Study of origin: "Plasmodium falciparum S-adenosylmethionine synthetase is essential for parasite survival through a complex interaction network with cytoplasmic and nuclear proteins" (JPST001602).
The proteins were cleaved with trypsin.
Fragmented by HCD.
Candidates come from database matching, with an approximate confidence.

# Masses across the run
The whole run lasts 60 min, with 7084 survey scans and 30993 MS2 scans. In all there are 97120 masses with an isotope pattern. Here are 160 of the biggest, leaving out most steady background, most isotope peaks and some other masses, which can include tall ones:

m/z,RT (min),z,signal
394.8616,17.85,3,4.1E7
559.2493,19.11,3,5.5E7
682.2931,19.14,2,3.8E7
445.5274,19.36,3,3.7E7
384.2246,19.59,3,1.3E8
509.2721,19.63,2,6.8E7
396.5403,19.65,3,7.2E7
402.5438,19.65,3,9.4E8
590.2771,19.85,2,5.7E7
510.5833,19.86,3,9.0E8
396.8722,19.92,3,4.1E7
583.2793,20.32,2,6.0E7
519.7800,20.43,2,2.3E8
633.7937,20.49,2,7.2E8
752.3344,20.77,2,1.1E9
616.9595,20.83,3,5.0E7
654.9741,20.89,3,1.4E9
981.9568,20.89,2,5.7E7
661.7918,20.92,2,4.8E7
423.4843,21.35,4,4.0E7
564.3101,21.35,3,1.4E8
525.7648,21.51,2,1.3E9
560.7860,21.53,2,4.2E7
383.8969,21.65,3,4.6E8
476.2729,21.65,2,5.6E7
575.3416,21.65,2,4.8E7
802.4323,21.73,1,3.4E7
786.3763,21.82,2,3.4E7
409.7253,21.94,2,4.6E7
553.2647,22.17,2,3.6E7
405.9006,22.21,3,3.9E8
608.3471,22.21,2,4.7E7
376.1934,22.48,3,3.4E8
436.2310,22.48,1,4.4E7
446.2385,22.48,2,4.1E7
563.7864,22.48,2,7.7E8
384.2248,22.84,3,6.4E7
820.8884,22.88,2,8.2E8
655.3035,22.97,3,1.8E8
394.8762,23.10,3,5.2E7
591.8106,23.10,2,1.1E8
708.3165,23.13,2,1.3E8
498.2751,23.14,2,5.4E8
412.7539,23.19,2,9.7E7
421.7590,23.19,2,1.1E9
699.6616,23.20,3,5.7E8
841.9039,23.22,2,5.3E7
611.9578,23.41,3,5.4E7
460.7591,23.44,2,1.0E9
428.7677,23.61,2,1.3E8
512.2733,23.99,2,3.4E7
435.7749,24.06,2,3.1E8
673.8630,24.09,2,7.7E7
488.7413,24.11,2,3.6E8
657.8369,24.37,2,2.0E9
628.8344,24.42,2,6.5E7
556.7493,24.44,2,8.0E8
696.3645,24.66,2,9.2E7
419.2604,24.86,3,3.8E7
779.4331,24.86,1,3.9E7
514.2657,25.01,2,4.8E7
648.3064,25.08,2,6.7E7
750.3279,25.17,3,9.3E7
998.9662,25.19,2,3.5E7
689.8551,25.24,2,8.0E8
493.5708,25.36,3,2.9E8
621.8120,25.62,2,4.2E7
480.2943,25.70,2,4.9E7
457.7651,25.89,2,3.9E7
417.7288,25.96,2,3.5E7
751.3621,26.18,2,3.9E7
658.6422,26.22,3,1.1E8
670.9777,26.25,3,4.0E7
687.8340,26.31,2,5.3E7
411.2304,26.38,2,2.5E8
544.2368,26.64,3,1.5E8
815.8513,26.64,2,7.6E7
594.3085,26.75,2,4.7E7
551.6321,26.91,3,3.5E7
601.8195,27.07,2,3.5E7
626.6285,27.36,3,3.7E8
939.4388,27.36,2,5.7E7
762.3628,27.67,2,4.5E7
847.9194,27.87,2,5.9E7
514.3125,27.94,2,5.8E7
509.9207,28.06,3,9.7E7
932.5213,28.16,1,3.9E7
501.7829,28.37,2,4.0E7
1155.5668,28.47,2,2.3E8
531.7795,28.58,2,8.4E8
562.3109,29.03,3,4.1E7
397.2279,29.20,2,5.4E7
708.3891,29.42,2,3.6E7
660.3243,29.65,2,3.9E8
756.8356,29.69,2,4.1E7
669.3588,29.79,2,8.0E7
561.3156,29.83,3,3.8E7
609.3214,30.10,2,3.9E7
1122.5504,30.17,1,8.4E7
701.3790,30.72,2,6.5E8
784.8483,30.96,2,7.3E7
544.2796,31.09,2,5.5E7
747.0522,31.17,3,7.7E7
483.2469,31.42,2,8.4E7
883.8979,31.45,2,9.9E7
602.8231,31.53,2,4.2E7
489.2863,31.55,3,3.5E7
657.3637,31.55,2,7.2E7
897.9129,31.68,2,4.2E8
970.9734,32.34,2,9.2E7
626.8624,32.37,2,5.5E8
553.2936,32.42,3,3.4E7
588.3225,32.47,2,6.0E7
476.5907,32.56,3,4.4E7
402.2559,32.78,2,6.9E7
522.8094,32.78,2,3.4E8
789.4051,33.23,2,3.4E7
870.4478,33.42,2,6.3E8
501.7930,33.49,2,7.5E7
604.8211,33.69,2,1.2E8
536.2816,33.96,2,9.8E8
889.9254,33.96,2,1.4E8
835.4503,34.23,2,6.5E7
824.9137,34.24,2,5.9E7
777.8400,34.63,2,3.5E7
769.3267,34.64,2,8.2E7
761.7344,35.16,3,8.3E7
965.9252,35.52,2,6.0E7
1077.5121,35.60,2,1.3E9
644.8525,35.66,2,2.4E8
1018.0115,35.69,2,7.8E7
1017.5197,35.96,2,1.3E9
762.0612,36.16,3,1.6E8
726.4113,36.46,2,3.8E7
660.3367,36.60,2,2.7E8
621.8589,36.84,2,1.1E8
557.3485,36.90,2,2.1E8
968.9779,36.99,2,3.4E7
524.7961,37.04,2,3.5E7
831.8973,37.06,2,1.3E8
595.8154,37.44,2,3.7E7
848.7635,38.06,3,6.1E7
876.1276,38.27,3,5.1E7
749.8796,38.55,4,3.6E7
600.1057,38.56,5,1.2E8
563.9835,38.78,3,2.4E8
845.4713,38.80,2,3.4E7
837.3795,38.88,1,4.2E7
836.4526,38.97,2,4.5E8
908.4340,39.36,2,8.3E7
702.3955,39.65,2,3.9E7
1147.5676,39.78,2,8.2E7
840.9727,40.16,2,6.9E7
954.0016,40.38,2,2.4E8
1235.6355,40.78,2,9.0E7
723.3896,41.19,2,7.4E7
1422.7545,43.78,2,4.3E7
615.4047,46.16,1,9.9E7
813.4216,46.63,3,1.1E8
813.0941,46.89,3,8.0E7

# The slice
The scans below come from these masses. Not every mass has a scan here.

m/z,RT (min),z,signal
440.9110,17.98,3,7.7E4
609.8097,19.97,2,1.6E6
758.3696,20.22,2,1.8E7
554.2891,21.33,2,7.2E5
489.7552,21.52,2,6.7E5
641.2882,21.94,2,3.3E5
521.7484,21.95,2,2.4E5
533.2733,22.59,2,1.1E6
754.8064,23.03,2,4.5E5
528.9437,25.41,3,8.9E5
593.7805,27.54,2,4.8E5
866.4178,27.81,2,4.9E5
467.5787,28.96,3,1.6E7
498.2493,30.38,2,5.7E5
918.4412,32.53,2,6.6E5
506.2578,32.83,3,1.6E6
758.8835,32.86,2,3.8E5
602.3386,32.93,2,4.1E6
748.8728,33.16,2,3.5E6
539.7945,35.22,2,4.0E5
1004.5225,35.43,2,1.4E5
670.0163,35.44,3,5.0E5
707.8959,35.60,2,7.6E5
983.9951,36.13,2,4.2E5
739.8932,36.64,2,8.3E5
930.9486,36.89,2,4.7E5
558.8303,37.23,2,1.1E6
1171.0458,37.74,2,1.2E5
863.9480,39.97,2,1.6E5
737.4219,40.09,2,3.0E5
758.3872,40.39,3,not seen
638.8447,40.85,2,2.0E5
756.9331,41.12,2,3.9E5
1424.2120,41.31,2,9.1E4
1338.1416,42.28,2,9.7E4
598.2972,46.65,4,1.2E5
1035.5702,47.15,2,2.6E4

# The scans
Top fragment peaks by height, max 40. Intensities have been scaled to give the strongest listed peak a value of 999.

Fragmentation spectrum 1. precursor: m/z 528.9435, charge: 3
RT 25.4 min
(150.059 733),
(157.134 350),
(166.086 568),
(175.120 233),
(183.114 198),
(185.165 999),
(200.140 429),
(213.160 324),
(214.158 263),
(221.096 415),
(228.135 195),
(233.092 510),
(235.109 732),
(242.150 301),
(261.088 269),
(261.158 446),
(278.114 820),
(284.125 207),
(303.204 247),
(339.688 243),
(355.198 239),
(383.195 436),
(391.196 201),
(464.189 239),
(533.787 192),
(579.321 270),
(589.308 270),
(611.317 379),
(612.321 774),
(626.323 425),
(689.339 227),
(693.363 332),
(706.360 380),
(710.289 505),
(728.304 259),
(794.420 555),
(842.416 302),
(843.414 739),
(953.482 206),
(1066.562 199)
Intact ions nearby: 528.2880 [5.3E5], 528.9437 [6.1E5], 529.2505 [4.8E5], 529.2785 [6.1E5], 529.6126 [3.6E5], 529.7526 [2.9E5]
Peak labels:
  278.114 b2
  843.414 b7-17
  261.158 y2
  626.323 y5
  842.416 b7-18
  589.308 y10-17(2+)
  261.088 b2-17
  953.482 y8
  391.196 b3
  1066.562 y9
  533.787 y9(2+)
Sequence: YNIQINNVHIDNK [99%]

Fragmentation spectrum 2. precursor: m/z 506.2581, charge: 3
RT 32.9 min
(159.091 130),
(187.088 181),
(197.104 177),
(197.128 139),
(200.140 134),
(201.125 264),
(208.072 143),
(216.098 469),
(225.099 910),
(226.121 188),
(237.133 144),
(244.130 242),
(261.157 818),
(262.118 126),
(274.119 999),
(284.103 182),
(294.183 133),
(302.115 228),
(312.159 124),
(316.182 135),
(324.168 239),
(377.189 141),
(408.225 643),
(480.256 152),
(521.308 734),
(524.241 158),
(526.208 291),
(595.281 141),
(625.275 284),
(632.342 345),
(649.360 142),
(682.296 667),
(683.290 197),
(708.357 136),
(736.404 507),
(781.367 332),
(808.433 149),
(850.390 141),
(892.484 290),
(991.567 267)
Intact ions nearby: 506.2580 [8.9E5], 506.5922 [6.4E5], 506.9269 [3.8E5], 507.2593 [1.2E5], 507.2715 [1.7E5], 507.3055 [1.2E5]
Peak labels:
  274.119 a2
  225.099 int SH
  261.157 y2
  521.308 y4
  682.296 b6
  408.225 y3
  736.404 y6
  216.098 int SQ
  632.342 y5-17
  781.367 b7
  526.208 b4
  892.484 y8
  625.275 b5
  991.567 y9
  244.130 y2-17
  324.168 int SHV
  302.115 b2
  284.103 b2-18
  197.104 int SH-28
  649.360 y5
  850.390 b8-18
  159.091 immonium W
  262.118 int FN
Sequence: DWSHVGVSQLFNK [99%]

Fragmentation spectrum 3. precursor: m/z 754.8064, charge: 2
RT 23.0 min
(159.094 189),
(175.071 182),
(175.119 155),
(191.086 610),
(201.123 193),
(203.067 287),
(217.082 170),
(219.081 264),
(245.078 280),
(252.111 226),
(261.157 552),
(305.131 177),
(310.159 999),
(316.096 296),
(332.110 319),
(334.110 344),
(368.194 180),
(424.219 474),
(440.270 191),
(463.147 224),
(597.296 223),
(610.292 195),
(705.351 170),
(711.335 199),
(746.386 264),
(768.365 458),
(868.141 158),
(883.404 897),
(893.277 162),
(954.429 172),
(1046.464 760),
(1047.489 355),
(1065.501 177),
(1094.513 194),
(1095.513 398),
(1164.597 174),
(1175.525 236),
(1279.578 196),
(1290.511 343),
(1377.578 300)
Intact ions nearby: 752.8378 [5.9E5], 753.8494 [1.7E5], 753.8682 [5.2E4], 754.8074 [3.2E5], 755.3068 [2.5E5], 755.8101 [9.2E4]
Peak labels:
  883.404 y7
  1046.464 y8
  191.086 a2
  261.157 y2
  424.219 y3
  768.365 y6
  334.110 b3
  1290.511 y10
  332.110 int SDE
  1377.578 y11
  316.096 b3-18
  203.067 int SD
  245.078 int DE
  219.081 b2
  463.147 b4
  711.335 y5
  610.292 y4
  159.094 immonium W
  175.071 int SD-28
  217.082 int DE-28
Sequence: MSDEYN(+0.98)GTWYNK [99%]

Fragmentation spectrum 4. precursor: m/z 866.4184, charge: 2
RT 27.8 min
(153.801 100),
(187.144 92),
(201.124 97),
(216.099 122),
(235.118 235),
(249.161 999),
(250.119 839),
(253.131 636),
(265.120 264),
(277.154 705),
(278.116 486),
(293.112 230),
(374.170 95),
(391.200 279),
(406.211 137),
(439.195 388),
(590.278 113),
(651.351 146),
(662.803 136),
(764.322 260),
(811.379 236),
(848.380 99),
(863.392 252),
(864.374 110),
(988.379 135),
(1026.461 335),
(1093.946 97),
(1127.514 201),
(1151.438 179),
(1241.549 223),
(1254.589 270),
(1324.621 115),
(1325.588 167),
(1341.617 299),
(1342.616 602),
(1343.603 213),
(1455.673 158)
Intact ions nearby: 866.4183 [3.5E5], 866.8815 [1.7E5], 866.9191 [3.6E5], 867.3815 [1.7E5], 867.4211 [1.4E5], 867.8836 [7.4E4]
Peak labels:
  249.161 a2
  277.154 b2
  1342.616 y11
  1026.461 y8
  265.120 int TY
  764.322 y6
  863.392 y7
  1241.549 y10
  1127.514 y9
  1325.588 y11-17
  1455.673 y12
  406.211 y3
  662.803 y11-18(2+)
  216.099 int TN
Sequence: LYITNTYVNEDMQK [99%]

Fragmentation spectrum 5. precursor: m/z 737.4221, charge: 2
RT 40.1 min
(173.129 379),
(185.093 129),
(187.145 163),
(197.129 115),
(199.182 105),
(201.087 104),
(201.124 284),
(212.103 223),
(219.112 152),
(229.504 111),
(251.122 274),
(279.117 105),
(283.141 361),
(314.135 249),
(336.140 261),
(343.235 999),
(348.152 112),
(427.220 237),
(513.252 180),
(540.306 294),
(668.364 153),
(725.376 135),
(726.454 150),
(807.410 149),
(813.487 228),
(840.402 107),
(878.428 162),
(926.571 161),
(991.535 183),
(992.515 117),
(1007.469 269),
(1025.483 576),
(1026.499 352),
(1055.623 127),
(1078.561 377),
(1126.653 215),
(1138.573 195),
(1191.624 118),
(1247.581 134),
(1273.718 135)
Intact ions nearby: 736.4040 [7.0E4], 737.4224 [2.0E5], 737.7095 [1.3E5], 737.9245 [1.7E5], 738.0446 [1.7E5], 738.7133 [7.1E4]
Peak labels:
  343.235 y3
  173.129 a2
  201.124 b2
  813.487 y8
  1126.653 y11
  926.571 y9
  726.454 y7
  1273.718 y12
  1055.623 y10
Sequence: SLFAELSGNLVPVK [99%]

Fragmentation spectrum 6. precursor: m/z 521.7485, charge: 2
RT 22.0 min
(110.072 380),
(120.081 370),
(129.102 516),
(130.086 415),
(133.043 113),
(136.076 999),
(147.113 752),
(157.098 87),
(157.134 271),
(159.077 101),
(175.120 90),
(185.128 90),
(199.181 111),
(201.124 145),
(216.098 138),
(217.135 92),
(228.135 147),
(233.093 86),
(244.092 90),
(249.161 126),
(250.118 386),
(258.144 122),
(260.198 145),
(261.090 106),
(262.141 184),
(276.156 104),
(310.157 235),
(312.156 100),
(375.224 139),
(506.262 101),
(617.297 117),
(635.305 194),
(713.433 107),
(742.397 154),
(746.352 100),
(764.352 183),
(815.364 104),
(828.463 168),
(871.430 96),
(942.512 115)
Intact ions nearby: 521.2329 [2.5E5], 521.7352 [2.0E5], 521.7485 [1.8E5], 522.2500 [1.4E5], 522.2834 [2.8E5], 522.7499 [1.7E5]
Peak labels:
  136.076 immonium Y
  147.113 y1
  129.102 y1-18
  130.086 y1-17
  120.081 immonium F
  228.135 b2
  258.144 y2-18
  276.156 y2
  815.364 y6
Sequence: LNYDNFEK [45%]

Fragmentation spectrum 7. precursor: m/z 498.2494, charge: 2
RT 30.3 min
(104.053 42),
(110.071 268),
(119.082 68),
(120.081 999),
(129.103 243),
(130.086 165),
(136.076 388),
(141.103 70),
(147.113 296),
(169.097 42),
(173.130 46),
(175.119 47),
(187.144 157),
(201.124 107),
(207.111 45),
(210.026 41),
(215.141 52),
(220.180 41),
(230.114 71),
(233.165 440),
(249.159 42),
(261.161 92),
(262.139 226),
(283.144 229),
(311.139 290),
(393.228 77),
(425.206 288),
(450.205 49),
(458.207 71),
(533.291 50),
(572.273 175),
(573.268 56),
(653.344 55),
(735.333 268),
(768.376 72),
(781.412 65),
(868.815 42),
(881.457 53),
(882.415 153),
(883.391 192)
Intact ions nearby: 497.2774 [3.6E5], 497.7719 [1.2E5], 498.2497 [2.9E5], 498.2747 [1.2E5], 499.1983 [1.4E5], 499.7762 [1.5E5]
Peak labels:
  120.081 immonium F
  233.165 a2
  136.076 immonium Y
  147.113 y1
  311.139 int FY
  425.206 y3
  735.333 y5
  129.103 y1-18
  283.144 int FY-28
  262.139 y2
  572.273 y4
  130.086 y1-17
  882.415 y6
  261.161 b2
  458.207 int FYF
Sequence: IFYFYDK [98%]

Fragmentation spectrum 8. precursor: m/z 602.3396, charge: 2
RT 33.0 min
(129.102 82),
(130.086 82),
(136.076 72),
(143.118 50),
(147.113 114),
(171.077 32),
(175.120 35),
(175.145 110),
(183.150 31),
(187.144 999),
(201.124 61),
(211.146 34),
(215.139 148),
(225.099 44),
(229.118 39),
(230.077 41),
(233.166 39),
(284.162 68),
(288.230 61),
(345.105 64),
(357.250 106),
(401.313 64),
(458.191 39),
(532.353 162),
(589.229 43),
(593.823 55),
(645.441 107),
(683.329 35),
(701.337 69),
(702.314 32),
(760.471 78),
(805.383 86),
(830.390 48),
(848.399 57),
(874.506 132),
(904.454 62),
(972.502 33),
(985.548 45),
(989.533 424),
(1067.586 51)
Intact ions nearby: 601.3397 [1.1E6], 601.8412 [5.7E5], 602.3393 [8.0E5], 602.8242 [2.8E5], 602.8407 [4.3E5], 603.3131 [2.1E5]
Peak labels: nothing assigned
Sequence: unassigned

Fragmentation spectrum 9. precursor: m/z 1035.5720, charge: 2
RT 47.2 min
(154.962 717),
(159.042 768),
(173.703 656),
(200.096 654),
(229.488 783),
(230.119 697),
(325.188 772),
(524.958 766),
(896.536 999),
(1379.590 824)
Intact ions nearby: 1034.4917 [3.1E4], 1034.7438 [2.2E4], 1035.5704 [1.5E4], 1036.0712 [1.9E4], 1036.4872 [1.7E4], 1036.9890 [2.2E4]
Peak labels:
  896.536 b8
Sequence: RLEALLAENSELKLGSGNR [30%]

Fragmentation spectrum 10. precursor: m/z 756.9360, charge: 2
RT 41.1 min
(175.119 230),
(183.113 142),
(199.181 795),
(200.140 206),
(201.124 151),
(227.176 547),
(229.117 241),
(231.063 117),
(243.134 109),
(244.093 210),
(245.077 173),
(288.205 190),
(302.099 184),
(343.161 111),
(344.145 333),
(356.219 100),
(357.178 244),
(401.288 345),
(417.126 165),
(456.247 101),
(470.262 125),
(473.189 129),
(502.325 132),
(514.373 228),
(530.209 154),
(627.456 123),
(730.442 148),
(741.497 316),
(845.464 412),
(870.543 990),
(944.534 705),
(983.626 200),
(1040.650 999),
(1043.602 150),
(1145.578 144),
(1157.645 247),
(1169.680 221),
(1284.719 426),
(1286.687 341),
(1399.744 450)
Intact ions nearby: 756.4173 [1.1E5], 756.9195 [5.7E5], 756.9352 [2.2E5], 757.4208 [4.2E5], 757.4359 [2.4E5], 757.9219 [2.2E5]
Peak labels:
  199.181 a2
  944.534 y8
  227.176 b2
  845.464 y7
  1286.687 y11
  344.145 int DLD
  1157.645 y10
  357.178 int LEN
  1043.602 y9
  730.442 y6
  502.325 y4
  473.189 int DLDE
  470.262 b4
  343.161 int ENV
  456.247 int LENV
  356.219 b3
Sequence: ILENVVDLDELIK [99%]

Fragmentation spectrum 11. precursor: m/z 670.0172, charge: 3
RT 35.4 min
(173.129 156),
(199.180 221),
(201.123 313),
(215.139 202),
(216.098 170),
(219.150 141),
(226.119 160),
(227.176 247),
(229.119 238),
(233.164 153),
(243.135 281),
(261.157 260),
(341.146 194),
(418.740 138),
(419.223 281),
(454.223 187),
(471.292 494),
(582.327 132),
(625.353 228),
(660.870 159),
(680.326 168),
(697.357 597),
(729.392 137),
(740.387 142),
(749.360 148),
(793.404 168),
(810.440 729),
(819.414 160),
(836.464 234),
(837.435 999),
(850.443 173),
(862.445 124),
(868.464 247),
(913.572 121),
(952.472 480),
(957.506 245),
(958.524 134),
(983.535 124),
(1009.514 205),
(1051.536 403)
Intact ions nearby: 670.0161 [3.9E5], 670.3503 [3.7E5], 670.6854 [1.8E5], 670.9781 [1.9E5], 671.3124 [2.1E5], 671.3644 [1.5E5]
Peak labels:
  837.435 y7
  810.440 b7
  697.357 b6
  952.472 y8
  1051.536 y9
  201.123 a2
  419.223 y7(2+)
  957.506 b8
  229.119 b2
  625.353 y5
  215.139 int TL
  341.146 int PEN
  793.404 b7-17
  680.326 b6-17
  740.387 y6
Sequence: DLKPENIFVDPDTYTLK [99%]
Another precursor seems to contribute: ELLFHLDPLNK, 2+, precursor 669.88. Ions: b2 243.135, y2 261.157, y4 471.292, y7 836.464, b7 868.464, y8 983.535

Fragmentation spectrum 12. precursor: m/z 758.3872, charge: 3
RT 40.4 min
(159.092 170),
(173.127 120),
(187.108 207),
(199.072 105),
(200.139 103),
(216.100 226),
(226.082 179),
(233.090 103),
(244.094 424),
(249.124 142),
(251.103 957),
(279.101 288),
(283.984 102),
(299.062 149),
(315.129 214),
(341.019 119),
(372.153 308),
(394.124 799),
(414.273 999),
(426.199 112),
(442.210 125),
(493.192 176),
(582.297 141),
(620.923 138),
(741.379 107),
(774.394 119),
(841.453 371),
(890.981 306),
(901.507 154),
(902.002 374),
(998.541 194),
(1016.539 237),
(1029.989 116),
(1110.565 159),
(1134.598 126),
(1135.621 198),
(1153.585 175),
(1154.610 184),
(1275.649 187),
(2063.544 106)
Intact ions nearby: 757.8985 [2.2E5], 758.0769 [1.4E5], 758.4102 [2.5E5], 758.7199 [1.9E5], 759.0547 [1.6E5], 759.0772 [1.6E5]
Peak labels:
  251.103 a2
  394.124 b3
  841.453 y15(2+)
  890.981 y16(2+)
  279.101 b2
  1016.539 y9
  998.541 y9-18
  493.192 b4
  1153.585 y10
Sequence: DYDVVSSIIQHLDNVDANKK [90%]
Another precursor seems to contribute: NEAGVPMVNLLHNENIIPGIK, 3+, precursor 758.08. Ions: b2 244.094, b3 315.129, b4 372.153, y4 414.273, b12 1275.649

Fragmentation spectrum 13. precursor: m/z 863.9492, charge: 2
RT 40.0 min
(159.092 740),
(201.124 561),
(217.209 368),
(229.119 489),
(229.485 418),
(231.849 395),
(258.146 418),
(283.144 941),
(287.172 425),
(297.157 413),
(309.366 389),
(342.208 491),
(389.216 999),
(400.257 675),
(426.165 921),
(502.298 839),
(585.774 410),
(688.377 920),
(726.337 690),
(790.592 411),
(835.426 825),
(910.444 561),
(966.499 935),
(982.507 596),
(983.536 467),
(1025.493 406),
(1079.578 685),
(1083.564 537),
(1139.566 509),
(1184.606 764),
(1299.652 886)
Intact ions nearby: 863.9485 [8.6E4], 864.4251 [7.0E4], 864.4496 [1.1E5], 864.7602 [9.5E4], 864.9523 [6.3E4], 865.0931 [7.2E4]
Peak labels:
  389.216 y3
  688.377 y5
  1299.652 y10
  502.298 y4
  1184.606 y9
  159.092 immonium W
  982.507 y7
  1083.564 y8
  258.146 b3
  297.157 b4-18
Sequence: IGSGLDTTFFWINQK [99%]

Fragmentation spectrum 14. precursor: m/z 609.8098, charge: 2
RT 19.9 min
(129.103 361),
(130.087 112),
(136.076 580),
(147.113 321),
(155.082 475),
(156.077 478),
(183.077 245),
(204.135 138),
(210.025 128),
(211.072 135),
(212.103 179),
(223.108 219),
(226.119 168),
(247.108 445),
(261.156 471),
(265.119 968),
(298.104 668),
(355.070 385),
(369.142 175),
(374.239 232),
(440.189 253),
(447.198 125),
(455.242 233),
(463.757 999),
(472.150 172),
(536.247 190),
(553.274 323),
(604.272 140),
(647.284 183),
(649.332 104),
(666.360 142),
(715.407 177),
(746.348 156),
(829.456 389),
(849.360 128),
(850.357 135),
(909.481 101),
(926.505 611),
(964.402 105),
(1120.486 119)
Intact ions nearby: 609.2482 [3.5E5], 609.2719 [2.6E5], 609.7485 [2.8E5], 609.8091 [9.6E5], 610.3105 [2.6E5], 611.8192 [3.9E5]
Peak labels:
  463.757 y8(2+)
  265.119 a2
  926.505 y8
  136.076 immonium Y
  261.156 y2
  829.456 y7
  129.103 y1-18
  553.274 int PNNNI
  147.113 y1
  440.189 int PNNN
  455.242 y8-17(2+)
  374.239 y3
  212.103 int PN
  715.407 y6
  666.360 int PNNNII
  130.087 y1-17
  909.481 y8-17
Sequence: EYPNNNIINK [99%]

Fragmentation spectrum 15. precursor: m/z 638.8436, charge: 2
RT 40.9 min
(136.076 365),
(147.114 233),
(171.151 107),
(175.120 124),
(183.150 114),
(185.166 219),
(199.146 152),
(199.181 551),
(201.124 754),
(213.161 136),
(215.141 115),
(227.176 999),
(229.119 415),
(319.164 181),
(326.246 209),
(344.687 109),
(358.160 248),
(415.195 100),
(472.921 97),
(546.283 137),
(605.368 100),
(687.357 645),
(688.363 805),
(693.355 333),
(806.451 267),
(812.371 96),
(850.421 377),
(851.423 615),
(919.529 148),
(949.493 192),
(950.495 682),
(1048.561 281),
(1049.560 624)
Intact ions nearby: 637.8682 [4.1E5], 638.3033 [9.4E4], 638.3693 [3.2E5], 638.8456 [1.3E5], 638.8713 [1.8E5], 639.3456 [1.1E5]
Peak labels:
  201.124 a2
  229.119 b2
  693.355 y6
  1048.561 y9
  806.451 y7
  358.160 b3
  147.114 y1
  319.164 y3
  919.529 y8
  546.283 y5
Sequence: DLELLFNIGDK [99%]
Another precursor seems to contribute: LLVVYPWTQR, 2+, precursor 637.87. Ions: y1 175.120, b2 227.176, b3 326.246, y5 687.357, y6 850.421, y7 949.493

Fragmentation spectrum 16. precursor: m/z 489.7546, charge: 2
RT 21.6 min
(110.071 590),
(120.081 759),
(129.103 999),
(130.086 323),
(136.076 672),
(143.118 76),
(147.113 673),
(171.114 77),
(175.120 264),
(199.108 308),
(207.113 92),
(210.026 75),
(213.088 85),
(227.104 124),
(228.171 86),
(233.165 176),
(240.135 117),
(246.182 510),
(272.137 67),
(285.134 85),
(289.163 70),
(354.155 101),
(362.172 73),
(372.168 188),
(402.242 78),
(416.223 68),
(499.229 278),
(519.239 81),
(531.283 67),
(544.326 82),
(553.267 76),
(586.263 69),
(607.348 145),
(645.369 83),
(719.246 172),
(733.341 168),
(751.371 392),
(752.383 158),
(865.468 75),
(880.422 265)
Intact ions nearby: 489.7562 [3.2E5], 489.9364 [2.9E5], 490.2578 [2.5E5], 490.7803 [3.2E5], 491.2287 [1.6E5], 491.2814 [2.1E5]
Peak labels:
  129.103 y1-18
  120.081 immonium F
  147.113 y1
  110.071 immonium H
  246.182 y2
  130.086 y1-17
  499.229 int HFVD
  372.168 b3
  607.348 y5
  354.155 b3-18
  207.113 a2
  228.171 y2-18
  285.134 int HF
  519.239 b4
  362.172 int FVD
  416.223 y7(2+)
Sequence: FSHFVDVK [90%]

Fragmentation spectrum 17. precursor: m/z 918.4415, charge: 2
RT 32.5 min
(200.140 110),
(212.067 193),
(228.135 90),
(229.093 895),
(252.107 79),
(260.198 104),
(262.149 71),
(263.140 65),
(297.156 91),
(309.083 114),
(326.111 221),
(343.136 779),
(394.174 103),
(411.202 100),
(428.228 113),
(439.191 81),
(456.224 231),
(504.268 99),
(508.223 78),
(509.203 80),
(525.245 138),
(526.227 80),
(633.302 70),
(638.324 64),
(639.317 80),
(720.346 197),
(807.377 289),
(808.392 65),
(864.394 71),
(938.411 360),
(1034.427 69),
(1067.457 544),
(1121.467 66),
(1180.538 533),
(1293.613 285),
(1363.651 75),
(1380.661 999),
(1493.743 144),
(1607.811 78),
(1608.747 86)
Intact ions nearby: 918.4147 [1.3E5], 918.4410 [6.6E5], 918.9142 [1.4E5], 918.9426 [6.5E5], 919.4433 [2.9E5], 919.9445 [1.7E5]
Peak labels:
  1380.661 y12
  229.093 b2
  343.136 b3
  1067.457 y9
  1180.538 y10
  938.411 y8
  807.377 y7
  1293.613 y11
  456.224 b4
  326.111 b3-17
  720.346 y6
  212.067 b2-17
  1493.743 y13
  525.245 b5-18
  428.228 a4
  200.140 int NI-28
  260.198 y2
  504.268 y4
  228.135 int NI
  439.191 b4-17
  639.317 b6-17
  526.227 b5-17
  1607.811 y14
  1363.651 y12-17
  633.302 y5
  638.324 b6-18
Sequence: NNNISLLEMSSEEDLK [99%]

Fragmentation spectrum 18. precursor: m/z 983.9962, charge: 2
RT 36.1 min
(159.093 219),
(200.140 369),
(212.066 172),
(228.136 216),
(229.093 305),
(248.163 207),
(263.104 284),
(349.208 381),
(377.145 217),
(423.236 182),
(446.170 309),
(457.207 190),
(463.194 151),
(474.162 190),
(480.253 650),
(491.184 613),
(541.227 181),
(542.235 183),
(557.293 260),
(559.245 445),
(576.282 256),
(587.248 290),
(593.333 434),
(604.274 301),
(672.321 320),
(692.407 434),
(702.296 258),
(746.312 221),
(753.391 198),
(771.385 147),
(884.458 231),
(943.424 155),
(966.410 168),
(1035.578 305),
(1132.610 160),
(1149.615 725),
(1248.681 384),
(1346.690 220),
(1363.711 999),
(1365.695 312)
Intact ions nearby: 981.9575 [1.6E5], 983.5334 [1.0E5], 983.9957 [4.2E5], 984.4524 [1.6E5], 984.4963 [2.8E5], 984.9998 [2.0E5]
Peak labels:
  1363.711 y12
  1149.615 y10
  480.253 y4
  491.184 b4
  692.407 y6
  593.333 y5
  1248.681 y11
  349.208 y3
  200.140 int NI-28
  229.093 int NN
  1035.578 y9
  604.274 b5
  587.248 b5-17
  263.104 b2
  576.282 a5
  1346.690 y12-17
  377.145 b3
  228.136 int NI
  248.163 y2
  457.207 int DNNI
  474.162 b4-17
  1132.610 y10-17
  463.194 a4
Sequence: FDNNIDVNTEIVIMTTK [99%]

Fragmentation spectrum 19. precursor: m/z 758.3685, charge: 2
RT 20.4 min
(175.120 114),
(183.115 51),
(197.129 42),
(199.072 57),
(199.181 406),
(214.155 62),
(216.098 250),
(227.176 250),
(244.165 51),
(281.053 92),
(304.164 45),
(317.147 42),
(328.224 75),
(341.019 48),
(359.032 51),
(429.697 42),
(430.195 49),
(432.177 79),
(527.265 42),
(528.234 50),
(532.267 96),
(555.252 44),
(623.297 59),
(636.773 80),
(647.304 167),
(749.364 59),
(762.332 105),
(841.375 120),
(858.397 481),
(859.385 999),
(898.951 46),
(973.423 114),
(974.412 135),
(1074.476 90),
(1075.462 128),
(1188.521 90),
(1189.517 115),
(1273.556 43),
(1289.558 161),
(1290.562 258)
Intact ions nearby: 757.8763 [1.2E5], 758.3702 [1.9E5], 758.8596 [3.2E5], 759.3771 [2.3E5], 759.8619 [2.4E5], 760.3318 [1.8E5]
Peak labels:
  858.397 y7
  199.181 a2
  227.176 b2
  216.098 int TN
  647.304 y5
  1289.558 y11
  841.375 y7-17
  1189.517 y10 13C
  973.423 y8
  175.120 y1
  532.267 y4
  1074.476 y9
  1188.521 y10
  636.773 y11-17(2+)
  432.177 int TNTD
  328.224 b3
  749.364 p-18(2+)
  304.164 y2
  317.147 int TNT
  429.697 y7(2+)
Sequence: ILTNTDPNDEVER [99%]

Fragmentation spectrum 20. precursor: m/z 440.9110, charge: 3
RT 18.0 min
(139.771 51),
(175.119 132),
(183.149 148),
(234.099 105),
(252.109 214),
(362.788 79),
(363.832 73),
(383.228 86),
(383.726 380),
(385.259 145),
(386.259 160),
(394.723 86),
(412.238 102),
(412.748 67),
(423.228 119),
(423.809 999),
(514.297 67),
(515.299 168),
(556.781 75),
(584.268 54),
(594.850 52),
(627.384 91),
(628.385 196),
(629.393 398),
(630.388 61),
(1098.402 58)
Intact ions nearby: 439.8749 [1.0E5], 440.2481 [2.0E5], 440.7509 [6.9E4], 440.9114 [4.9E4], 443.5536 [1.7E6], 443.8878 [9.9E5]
Peak labels: nothing assigned
Sequence: no peptide assigned

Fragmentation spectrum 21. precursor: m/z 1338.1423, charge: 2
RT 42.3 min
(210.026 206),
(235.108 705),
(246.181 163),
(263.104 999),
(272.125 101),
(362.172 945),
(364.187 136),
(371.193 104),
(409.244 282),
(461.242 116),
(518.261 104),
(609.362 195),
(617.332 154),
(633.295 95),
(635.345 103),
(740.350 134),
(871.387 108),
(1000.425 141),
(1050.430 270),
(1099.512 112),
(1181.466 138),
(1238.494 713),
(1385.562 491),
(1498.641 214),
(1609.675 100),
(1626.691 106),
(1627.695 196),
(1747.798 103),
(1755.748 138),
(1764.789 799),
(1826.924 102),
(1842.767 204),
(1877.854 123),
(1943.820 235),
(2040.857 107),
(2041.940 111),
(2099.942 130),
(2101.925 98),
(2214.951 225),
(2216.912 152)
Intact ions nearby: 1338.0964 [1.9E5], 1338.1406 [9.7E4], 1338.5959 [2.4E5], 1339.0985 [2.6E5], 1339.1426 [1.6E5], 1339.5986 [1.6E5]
Peak labels:
  1764.789 y15
  235.108 b2
  617.332 b6-18
  1000.425 y8
  364.187 int YVT
  740.350 y6
  1877.854 y16
  1099.512 y9
  871.387 y7
  635.345 b6
Sequence: AYVTSLYLPGYYNAVEMSFTEEK [90%]

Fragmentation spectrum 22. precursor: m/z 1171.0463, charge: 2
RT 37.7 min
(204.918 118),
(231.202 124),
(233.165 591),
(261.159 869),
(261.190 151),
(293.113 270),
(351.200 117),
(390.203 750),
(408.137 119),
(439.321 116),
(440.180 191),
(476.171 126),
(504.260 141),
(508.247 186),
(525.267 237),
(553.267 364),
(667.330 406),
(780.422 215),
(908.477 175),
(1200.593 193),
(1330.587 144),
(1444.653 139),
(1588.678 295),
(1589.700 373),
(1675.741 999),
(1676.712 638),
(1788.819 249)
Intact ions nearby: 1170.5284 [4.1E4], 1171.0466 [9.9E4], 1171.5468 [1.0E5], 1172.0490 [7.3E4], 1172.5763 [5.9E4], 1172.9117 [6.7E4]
Peak labels:
  1675.741 y14
  261.159 b2
  390.203 b3
  233.165 a2
  667.330 y5
  553.267 b4
  1588.678 y13
  293.113 int EY
  1788.819 y15
  780.422 y6
  1200.593 y9
  440.180 int FEY
  908.477 y7
  504.260 y4
  1444.653 y11
Sequence: LFEYISGSDEYEQIYEDIK [99%]

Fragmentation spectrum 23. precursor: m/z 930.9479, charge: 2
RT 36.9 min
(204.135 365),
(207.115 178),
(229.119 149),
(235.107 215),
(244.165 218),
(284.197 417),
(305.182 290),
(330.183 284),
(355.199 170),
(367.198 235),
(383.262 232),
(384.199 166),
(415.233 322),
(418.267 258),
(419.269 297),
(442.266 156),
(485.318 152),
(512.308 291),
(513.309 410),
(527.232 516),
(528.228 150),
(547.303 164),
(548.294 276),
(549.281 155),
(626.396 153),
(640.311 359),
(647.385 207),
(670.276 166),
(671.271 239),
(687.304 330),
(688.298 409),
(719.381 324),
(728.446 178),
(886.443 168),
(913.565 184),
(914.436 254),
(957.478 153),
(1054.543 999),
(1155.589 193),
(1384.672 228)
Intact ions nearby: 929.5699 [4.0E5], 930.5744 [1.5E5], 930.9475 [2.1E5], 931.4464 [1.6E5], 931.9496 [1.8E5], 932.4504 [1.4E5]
Peak labels:
  1054.543 y9
  527.232 y4
  688.298 b6-18
  204.135 y2
  640.311 y5
  415.233 int PAFV
  330.183 b3-18
  367.198 y3
  1384.672 y12
  235.107 b2
  1155.589 y10
  207.115 a2
  886.443 y7
  957.478 y8
Sequence: FSLEDNTPAFVIC(+57.02)YGK [99%]

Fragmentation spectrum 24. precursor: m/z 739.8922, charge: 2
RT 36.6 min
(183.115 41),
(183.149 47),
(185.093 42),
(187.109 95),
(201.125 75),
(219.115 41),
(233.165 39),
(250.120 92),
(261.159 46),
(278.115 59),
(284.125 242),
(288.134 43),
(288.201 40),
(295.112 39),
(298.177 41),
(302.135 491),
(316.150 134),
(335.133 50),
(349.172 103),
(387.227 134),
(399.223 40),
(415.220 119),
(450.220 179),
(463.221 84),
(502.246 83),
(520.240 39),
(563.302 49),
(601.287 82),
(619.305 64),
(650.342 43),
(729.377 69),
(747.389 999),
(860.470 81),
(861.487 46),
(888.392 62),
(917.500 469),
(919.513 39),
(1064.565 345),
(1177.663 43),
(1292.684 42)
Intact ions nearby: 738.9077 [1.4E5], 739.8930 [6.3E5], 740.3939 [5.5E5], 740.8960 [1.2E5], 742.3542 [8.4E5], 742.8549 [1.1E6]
Peak labels:
  747.389 y7
  302.135 b3
  917.500 y9
  1064.565 y10
  284.125 b3-18
  450.220 y4
  316.150 int SDL
  387.227 a4
  415.220 b4
  349.172 y3
  187.109 b2
  463.221 int SDLF
  601.287 b6-18
  860.470 y8
  201.125 int SI
  729.377 y7-18
  619.305 b6
  563.302 y5
  261.159 int LF
  1177.663 y11
  650.342 y6
  185.093 int PS
  1292.684 y12
  298.177 int IPS
  183.115 int SI-18
  399.223 int PSIT
  233.165 int LF-28
Sequence: VSDLFGIPSITSDK [99%]

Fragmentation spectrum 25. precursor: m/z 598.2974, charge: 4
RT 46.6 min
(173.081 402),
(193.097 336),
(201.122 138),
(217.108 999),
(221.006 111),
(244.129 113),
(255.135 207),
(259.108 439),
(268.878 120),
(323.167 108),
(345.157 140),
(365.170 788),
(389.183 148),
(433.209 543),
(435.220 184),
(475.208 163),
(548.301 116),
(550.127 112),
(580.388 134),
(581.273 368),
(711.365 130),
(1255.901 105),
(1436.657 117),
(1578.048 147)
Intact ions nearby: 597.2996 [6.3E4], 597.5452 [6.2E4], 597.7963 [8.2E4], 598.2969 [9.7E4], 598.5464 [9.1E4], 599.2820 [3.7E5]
Peak labels: nothing assigned
Sequence: no peptide assigned

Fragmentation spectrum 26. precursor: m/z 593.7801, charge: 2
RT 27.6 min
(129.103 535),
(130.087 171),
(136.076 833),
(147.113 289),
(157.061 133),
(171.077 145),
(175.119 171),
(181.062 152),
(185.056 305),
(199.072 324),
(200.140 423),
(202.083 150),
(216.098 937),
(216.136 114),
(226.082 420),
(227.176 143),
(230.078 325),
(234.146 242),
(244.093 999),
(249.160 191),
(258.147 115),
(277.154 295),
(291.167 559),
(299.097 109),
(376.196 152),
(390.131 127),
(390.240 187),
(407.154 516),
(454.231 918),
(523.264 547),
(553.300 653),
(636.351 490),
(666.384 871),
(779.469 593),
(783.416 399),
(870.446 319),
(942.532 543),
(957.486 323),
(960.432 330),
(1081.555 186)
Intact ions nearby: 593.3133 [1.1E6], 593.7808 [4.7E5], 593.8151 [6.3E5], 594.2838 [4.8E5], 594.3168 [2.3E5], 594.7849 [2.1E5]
Peak labels:
  523.264 y4
  636.351 y5
  783.416 y6
  230.078 b2
  957.486 y8
  870.446 y7
  175.119 y1
  376.196 y3
  202.083 a2
  299.097 b3-18
Sequence: DNSSFIFSNR [99%]

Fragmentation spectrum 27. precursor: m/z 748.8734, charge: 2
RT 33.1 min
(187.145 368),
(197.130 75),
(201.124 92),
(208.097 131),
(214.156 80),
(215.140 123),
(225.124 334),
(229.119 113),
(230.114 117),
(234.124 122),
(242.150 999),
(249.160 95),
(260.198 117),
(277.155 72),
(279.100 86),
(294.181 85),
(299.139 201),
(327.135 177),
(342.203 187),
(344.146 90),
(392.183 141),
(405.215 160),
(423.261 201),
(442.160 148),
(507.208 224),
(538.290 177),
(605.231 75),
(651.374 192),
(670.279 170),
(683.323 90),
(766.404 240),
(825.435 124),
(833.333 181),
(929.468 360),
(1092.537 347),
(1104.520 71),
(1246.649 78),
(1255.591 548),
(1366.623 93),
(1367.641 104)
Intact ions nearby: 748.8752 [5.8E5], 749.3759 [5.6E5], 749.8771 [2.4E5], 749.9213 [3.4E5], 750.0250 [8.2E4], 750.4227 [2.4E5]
Peak labels:
  242.150 b2
  1255.591 y9
  929.468 y7
  1092.537 y8
  225.124 b2-17
  766.404 y6
  507.208 int YDLD
  423.261 y3
  299.139 int YY-28
  651.374 y5
  327.135 int YY
  538.290 y4
  405.215 b3
  442.160 int YYD
  392.183 int YDL
  260.198 y2
  229.119 int DL
  249.160 int YI-28
  1366.623 y10-17
  201.124 int DL-28
  683.323 y10-18(2+)
  344.146 int DLD
  279.100 int YD
  214.156 a2
  605.231 int YYYD
  277.155 int YI
Sequence: LQYYYDLDYIK [99%]

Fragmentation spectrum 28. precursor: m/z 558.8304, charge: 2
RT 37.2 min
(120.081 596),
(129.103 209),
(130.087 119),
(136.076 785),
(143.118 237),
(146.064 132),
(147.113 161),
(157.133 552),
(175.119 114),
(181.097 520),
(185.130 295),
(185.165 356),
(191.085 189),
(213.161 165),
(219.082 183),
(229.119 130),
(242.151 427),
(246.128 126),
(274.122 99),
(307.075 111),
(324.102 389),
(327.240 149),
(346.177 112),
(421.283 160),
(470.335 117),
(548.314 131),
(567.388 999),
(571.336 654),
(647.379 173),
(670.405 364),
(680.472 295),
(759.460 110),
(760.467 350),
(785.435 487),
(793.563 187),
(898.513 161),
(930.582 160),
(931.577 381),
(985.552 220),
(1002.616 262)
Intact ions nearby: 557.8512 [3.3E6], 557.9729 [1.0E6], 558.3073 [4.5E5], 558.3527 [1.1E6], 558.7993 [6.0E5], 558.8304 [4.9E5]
Peak labels:
  567.388 y5
  136.076 immonium Y
  324.102 b2
  680.472 y6
  129.103 y1-18
  793.563 y7
  147.113 y1
  421.283 int ILPP
  130.087 y1-17
  470.335 y4
Sequence: YC(+57.02)ILPPLIK [99%]
Another precursor seems to contribute: MSIDVPLWR, 2+, precursor 558.80. Ions: y1 175.119, b2 219.082, y4 571.336, y5 670.405, y6 785.435, y7 898.513, y8 985.552

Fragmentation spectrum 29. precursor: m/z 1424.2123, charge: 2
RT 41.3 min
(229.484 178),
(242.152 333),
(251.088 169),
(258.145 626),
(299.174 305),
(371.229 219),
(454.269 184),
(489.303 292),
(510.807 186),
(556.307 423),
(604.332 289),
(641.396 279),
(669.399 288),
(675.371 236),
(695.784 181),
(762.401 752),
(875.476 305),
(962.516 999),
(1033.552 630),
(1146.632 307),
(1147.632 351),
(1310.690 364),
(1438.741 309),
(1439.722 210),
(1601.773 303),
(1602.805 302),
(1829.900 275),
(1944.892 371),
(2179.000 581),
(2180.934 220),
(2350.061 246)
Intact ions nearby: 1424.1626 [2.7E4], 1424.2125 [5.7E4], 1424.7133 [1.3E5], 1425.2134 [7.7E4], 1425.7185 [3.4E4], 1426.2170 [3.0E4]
Peak labels:
  962.516 y9
  762.401 y7
  1033.552 y10
  258.145 b3
  2179.000 y19
  556.307 b6
  1944.892 y17
  1147.632 y11 13C
  242.152 int IQ
  1438.741 y13
  1146.632 y11
  875.476 y8
  299.174 int IQG
  489.303 y4
  604.332 y5
  669.399 b7
  641.396 a7
  1829.900 y16
  675.371 y6
  371.229 b4
Sequence: SGIIQGISFDNNYEYLASLSADQTLK [99%]

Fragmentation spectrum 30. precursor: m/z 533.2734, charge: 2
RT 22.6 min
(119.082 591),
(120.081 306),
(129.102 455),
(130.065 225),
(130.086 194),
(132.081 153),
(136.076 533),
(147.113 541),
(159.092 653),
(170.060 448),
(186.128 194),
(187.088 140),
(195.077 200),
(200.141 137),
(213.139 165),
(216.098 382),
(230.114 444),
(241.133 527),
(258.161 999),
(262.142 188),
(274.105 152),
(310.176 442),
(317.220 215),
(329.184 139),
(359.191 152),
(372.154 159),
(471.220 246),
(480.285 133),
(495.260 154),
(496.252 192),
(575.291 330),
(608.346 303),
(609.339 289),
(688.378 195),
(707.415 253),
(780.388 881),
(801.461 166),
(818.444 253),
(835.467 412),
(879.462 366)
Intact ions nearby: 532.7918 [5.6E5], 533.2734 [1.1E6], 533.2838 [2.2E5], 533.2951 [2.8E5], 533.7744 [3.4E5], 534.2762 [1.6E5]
Peak labels:
  258.161 a2
  780.388 y7
  159.092 immonium W
  147.113 y1
  136.076 immonium Y
  129.102 y1-18
  310.176 y2
  879.462 y8
  130.086 y1-17
  372.154 int GQDA
  480.285 y4
Sequence: WVGQDAVYK [99%]

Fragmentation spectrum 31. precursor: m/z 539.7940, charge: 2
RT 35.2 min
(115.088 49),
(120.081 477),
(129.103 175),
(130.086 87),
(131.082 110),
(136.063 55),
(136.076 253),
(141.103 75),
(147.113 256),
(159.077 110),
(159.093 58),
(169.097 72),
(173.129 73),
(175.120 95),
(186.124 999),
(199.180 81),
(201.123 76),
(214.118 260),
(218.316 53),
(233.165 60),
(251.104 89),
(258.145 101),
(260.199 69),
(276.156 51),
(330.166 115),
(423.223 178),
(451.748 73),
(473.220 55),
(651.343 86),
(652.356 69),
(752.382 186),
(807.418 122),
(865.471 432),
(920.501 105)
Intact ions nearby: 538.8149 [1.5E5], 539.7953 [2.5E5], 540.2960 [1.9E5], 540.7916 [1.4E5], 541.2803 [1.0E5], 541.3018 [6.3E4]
Peak labels:
  186.124 a2
  120.081 immonium F
  865.471 y7
  214.118 b2
  147.113 y1
  752.382 y6
  423.223 y3
  129.103 y1-18
  330.166 int ITD
  258.145 y2-18
  130.086 y1-17
  651.343 y5
  276.156 y2
Sequence: NVITDIFEK [99%]

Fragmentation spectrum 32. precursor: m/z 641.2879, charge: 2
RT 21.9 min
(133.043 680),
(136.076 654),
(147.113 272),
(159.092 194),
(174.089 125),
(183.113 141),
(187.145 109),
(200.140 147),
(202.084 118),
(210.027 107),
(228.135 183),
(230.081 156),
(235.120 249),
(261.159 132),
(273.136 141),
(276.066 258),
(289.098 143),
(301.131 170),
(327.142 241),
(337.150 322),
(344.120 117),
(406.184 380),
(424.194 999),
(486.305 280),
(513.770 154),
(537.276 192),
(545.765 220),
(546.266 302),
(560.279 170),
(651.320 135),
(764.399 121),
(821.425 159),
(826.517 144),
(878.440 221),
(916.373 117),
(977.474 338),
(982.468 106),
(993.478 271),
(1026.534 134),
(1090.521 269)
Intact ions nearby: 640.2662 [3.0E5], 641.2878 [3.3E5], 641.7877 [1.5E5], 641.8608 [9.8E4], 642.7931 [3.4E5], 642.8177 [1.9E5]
Peak labels:
  424.194 y4
  133.043 immonium C(cam)
  406.184 y4-18
  993.478 y10
  327.142 y3
  878.440 y9
  537.276 y5
  228.135 int GGL
  821.425 y8
  289.098 b3
  651.320 y6
  764.399 y7
Sequence: GAC(+57.02)DGGLNIPHGN [99%]

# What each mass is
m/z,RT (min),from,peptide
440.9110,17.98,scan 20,unlabelled
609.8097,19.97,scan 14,EYPNNNIINK
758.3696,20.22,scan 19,ILTNTDPNDEVER
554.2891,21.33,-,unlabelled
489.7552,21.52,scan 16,FSHFVDVK
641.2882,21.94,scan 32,GAC(+57.02)DGGLNIPHGN
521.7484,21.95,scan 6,LNYDNFEK (only a guess)
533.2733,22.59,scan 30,WVGQDAVYK
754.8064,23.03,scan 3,MSDEYN(+0.98)GTWYNK
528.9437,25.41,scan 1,YNIQINNVHIDNK
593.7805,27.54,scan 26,DNSSFIFSNR
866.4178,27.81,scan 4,LYITNTYVNEDMQK
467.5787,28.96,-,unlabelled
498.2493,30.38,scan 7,IFYFYDK
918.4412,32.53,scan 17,NNNISLLEMSSEEDLK
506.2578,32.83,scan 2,DWSHVGVSQLFNK
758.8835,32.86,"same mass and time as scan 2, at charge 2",DWSHVGVSQLFNK
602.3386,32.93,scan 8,unlabelled
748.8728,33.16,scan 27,LQYYYDLDYIK
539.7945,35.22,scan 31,NVITDIFEK
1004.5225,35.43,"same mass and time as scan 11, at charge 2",DLKPENIFVDPDTYTLK
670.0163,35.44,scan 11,DLKPENIFVDPDTYTLK
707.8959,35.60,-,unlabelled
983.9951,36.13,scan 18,FDNNIDVNTEIVIMTTK
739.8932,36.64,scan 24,VSDLFGIPSITSDK
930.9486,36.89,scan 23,FSLEDNTPAFVIC(+57.02)YGK
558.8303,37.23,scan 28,YC(+57.02)ILPPLIK
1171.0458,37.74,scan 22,LFEYISGSDEYEQIYEDIK
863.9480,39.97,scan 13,IGSGLDTTFFWINQK
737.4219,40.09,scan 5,SLFAELSGNLVPVK
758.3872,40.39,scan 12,DYDVVSSIIQHLDNVDANKK
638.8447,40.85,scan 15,DLELLFNIGDK
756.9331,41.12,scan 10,ILENVVDLDELIK
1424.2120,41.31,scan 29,SGIIQGISFDNNYEYLASLSADQTLK
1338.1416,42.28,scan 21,AYVTSLYLPGYYNAVEMSFTEEK
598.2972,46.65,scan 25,unlabelled
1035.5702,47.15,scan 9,RLEALLAENSELKLGSGNR (only a guess)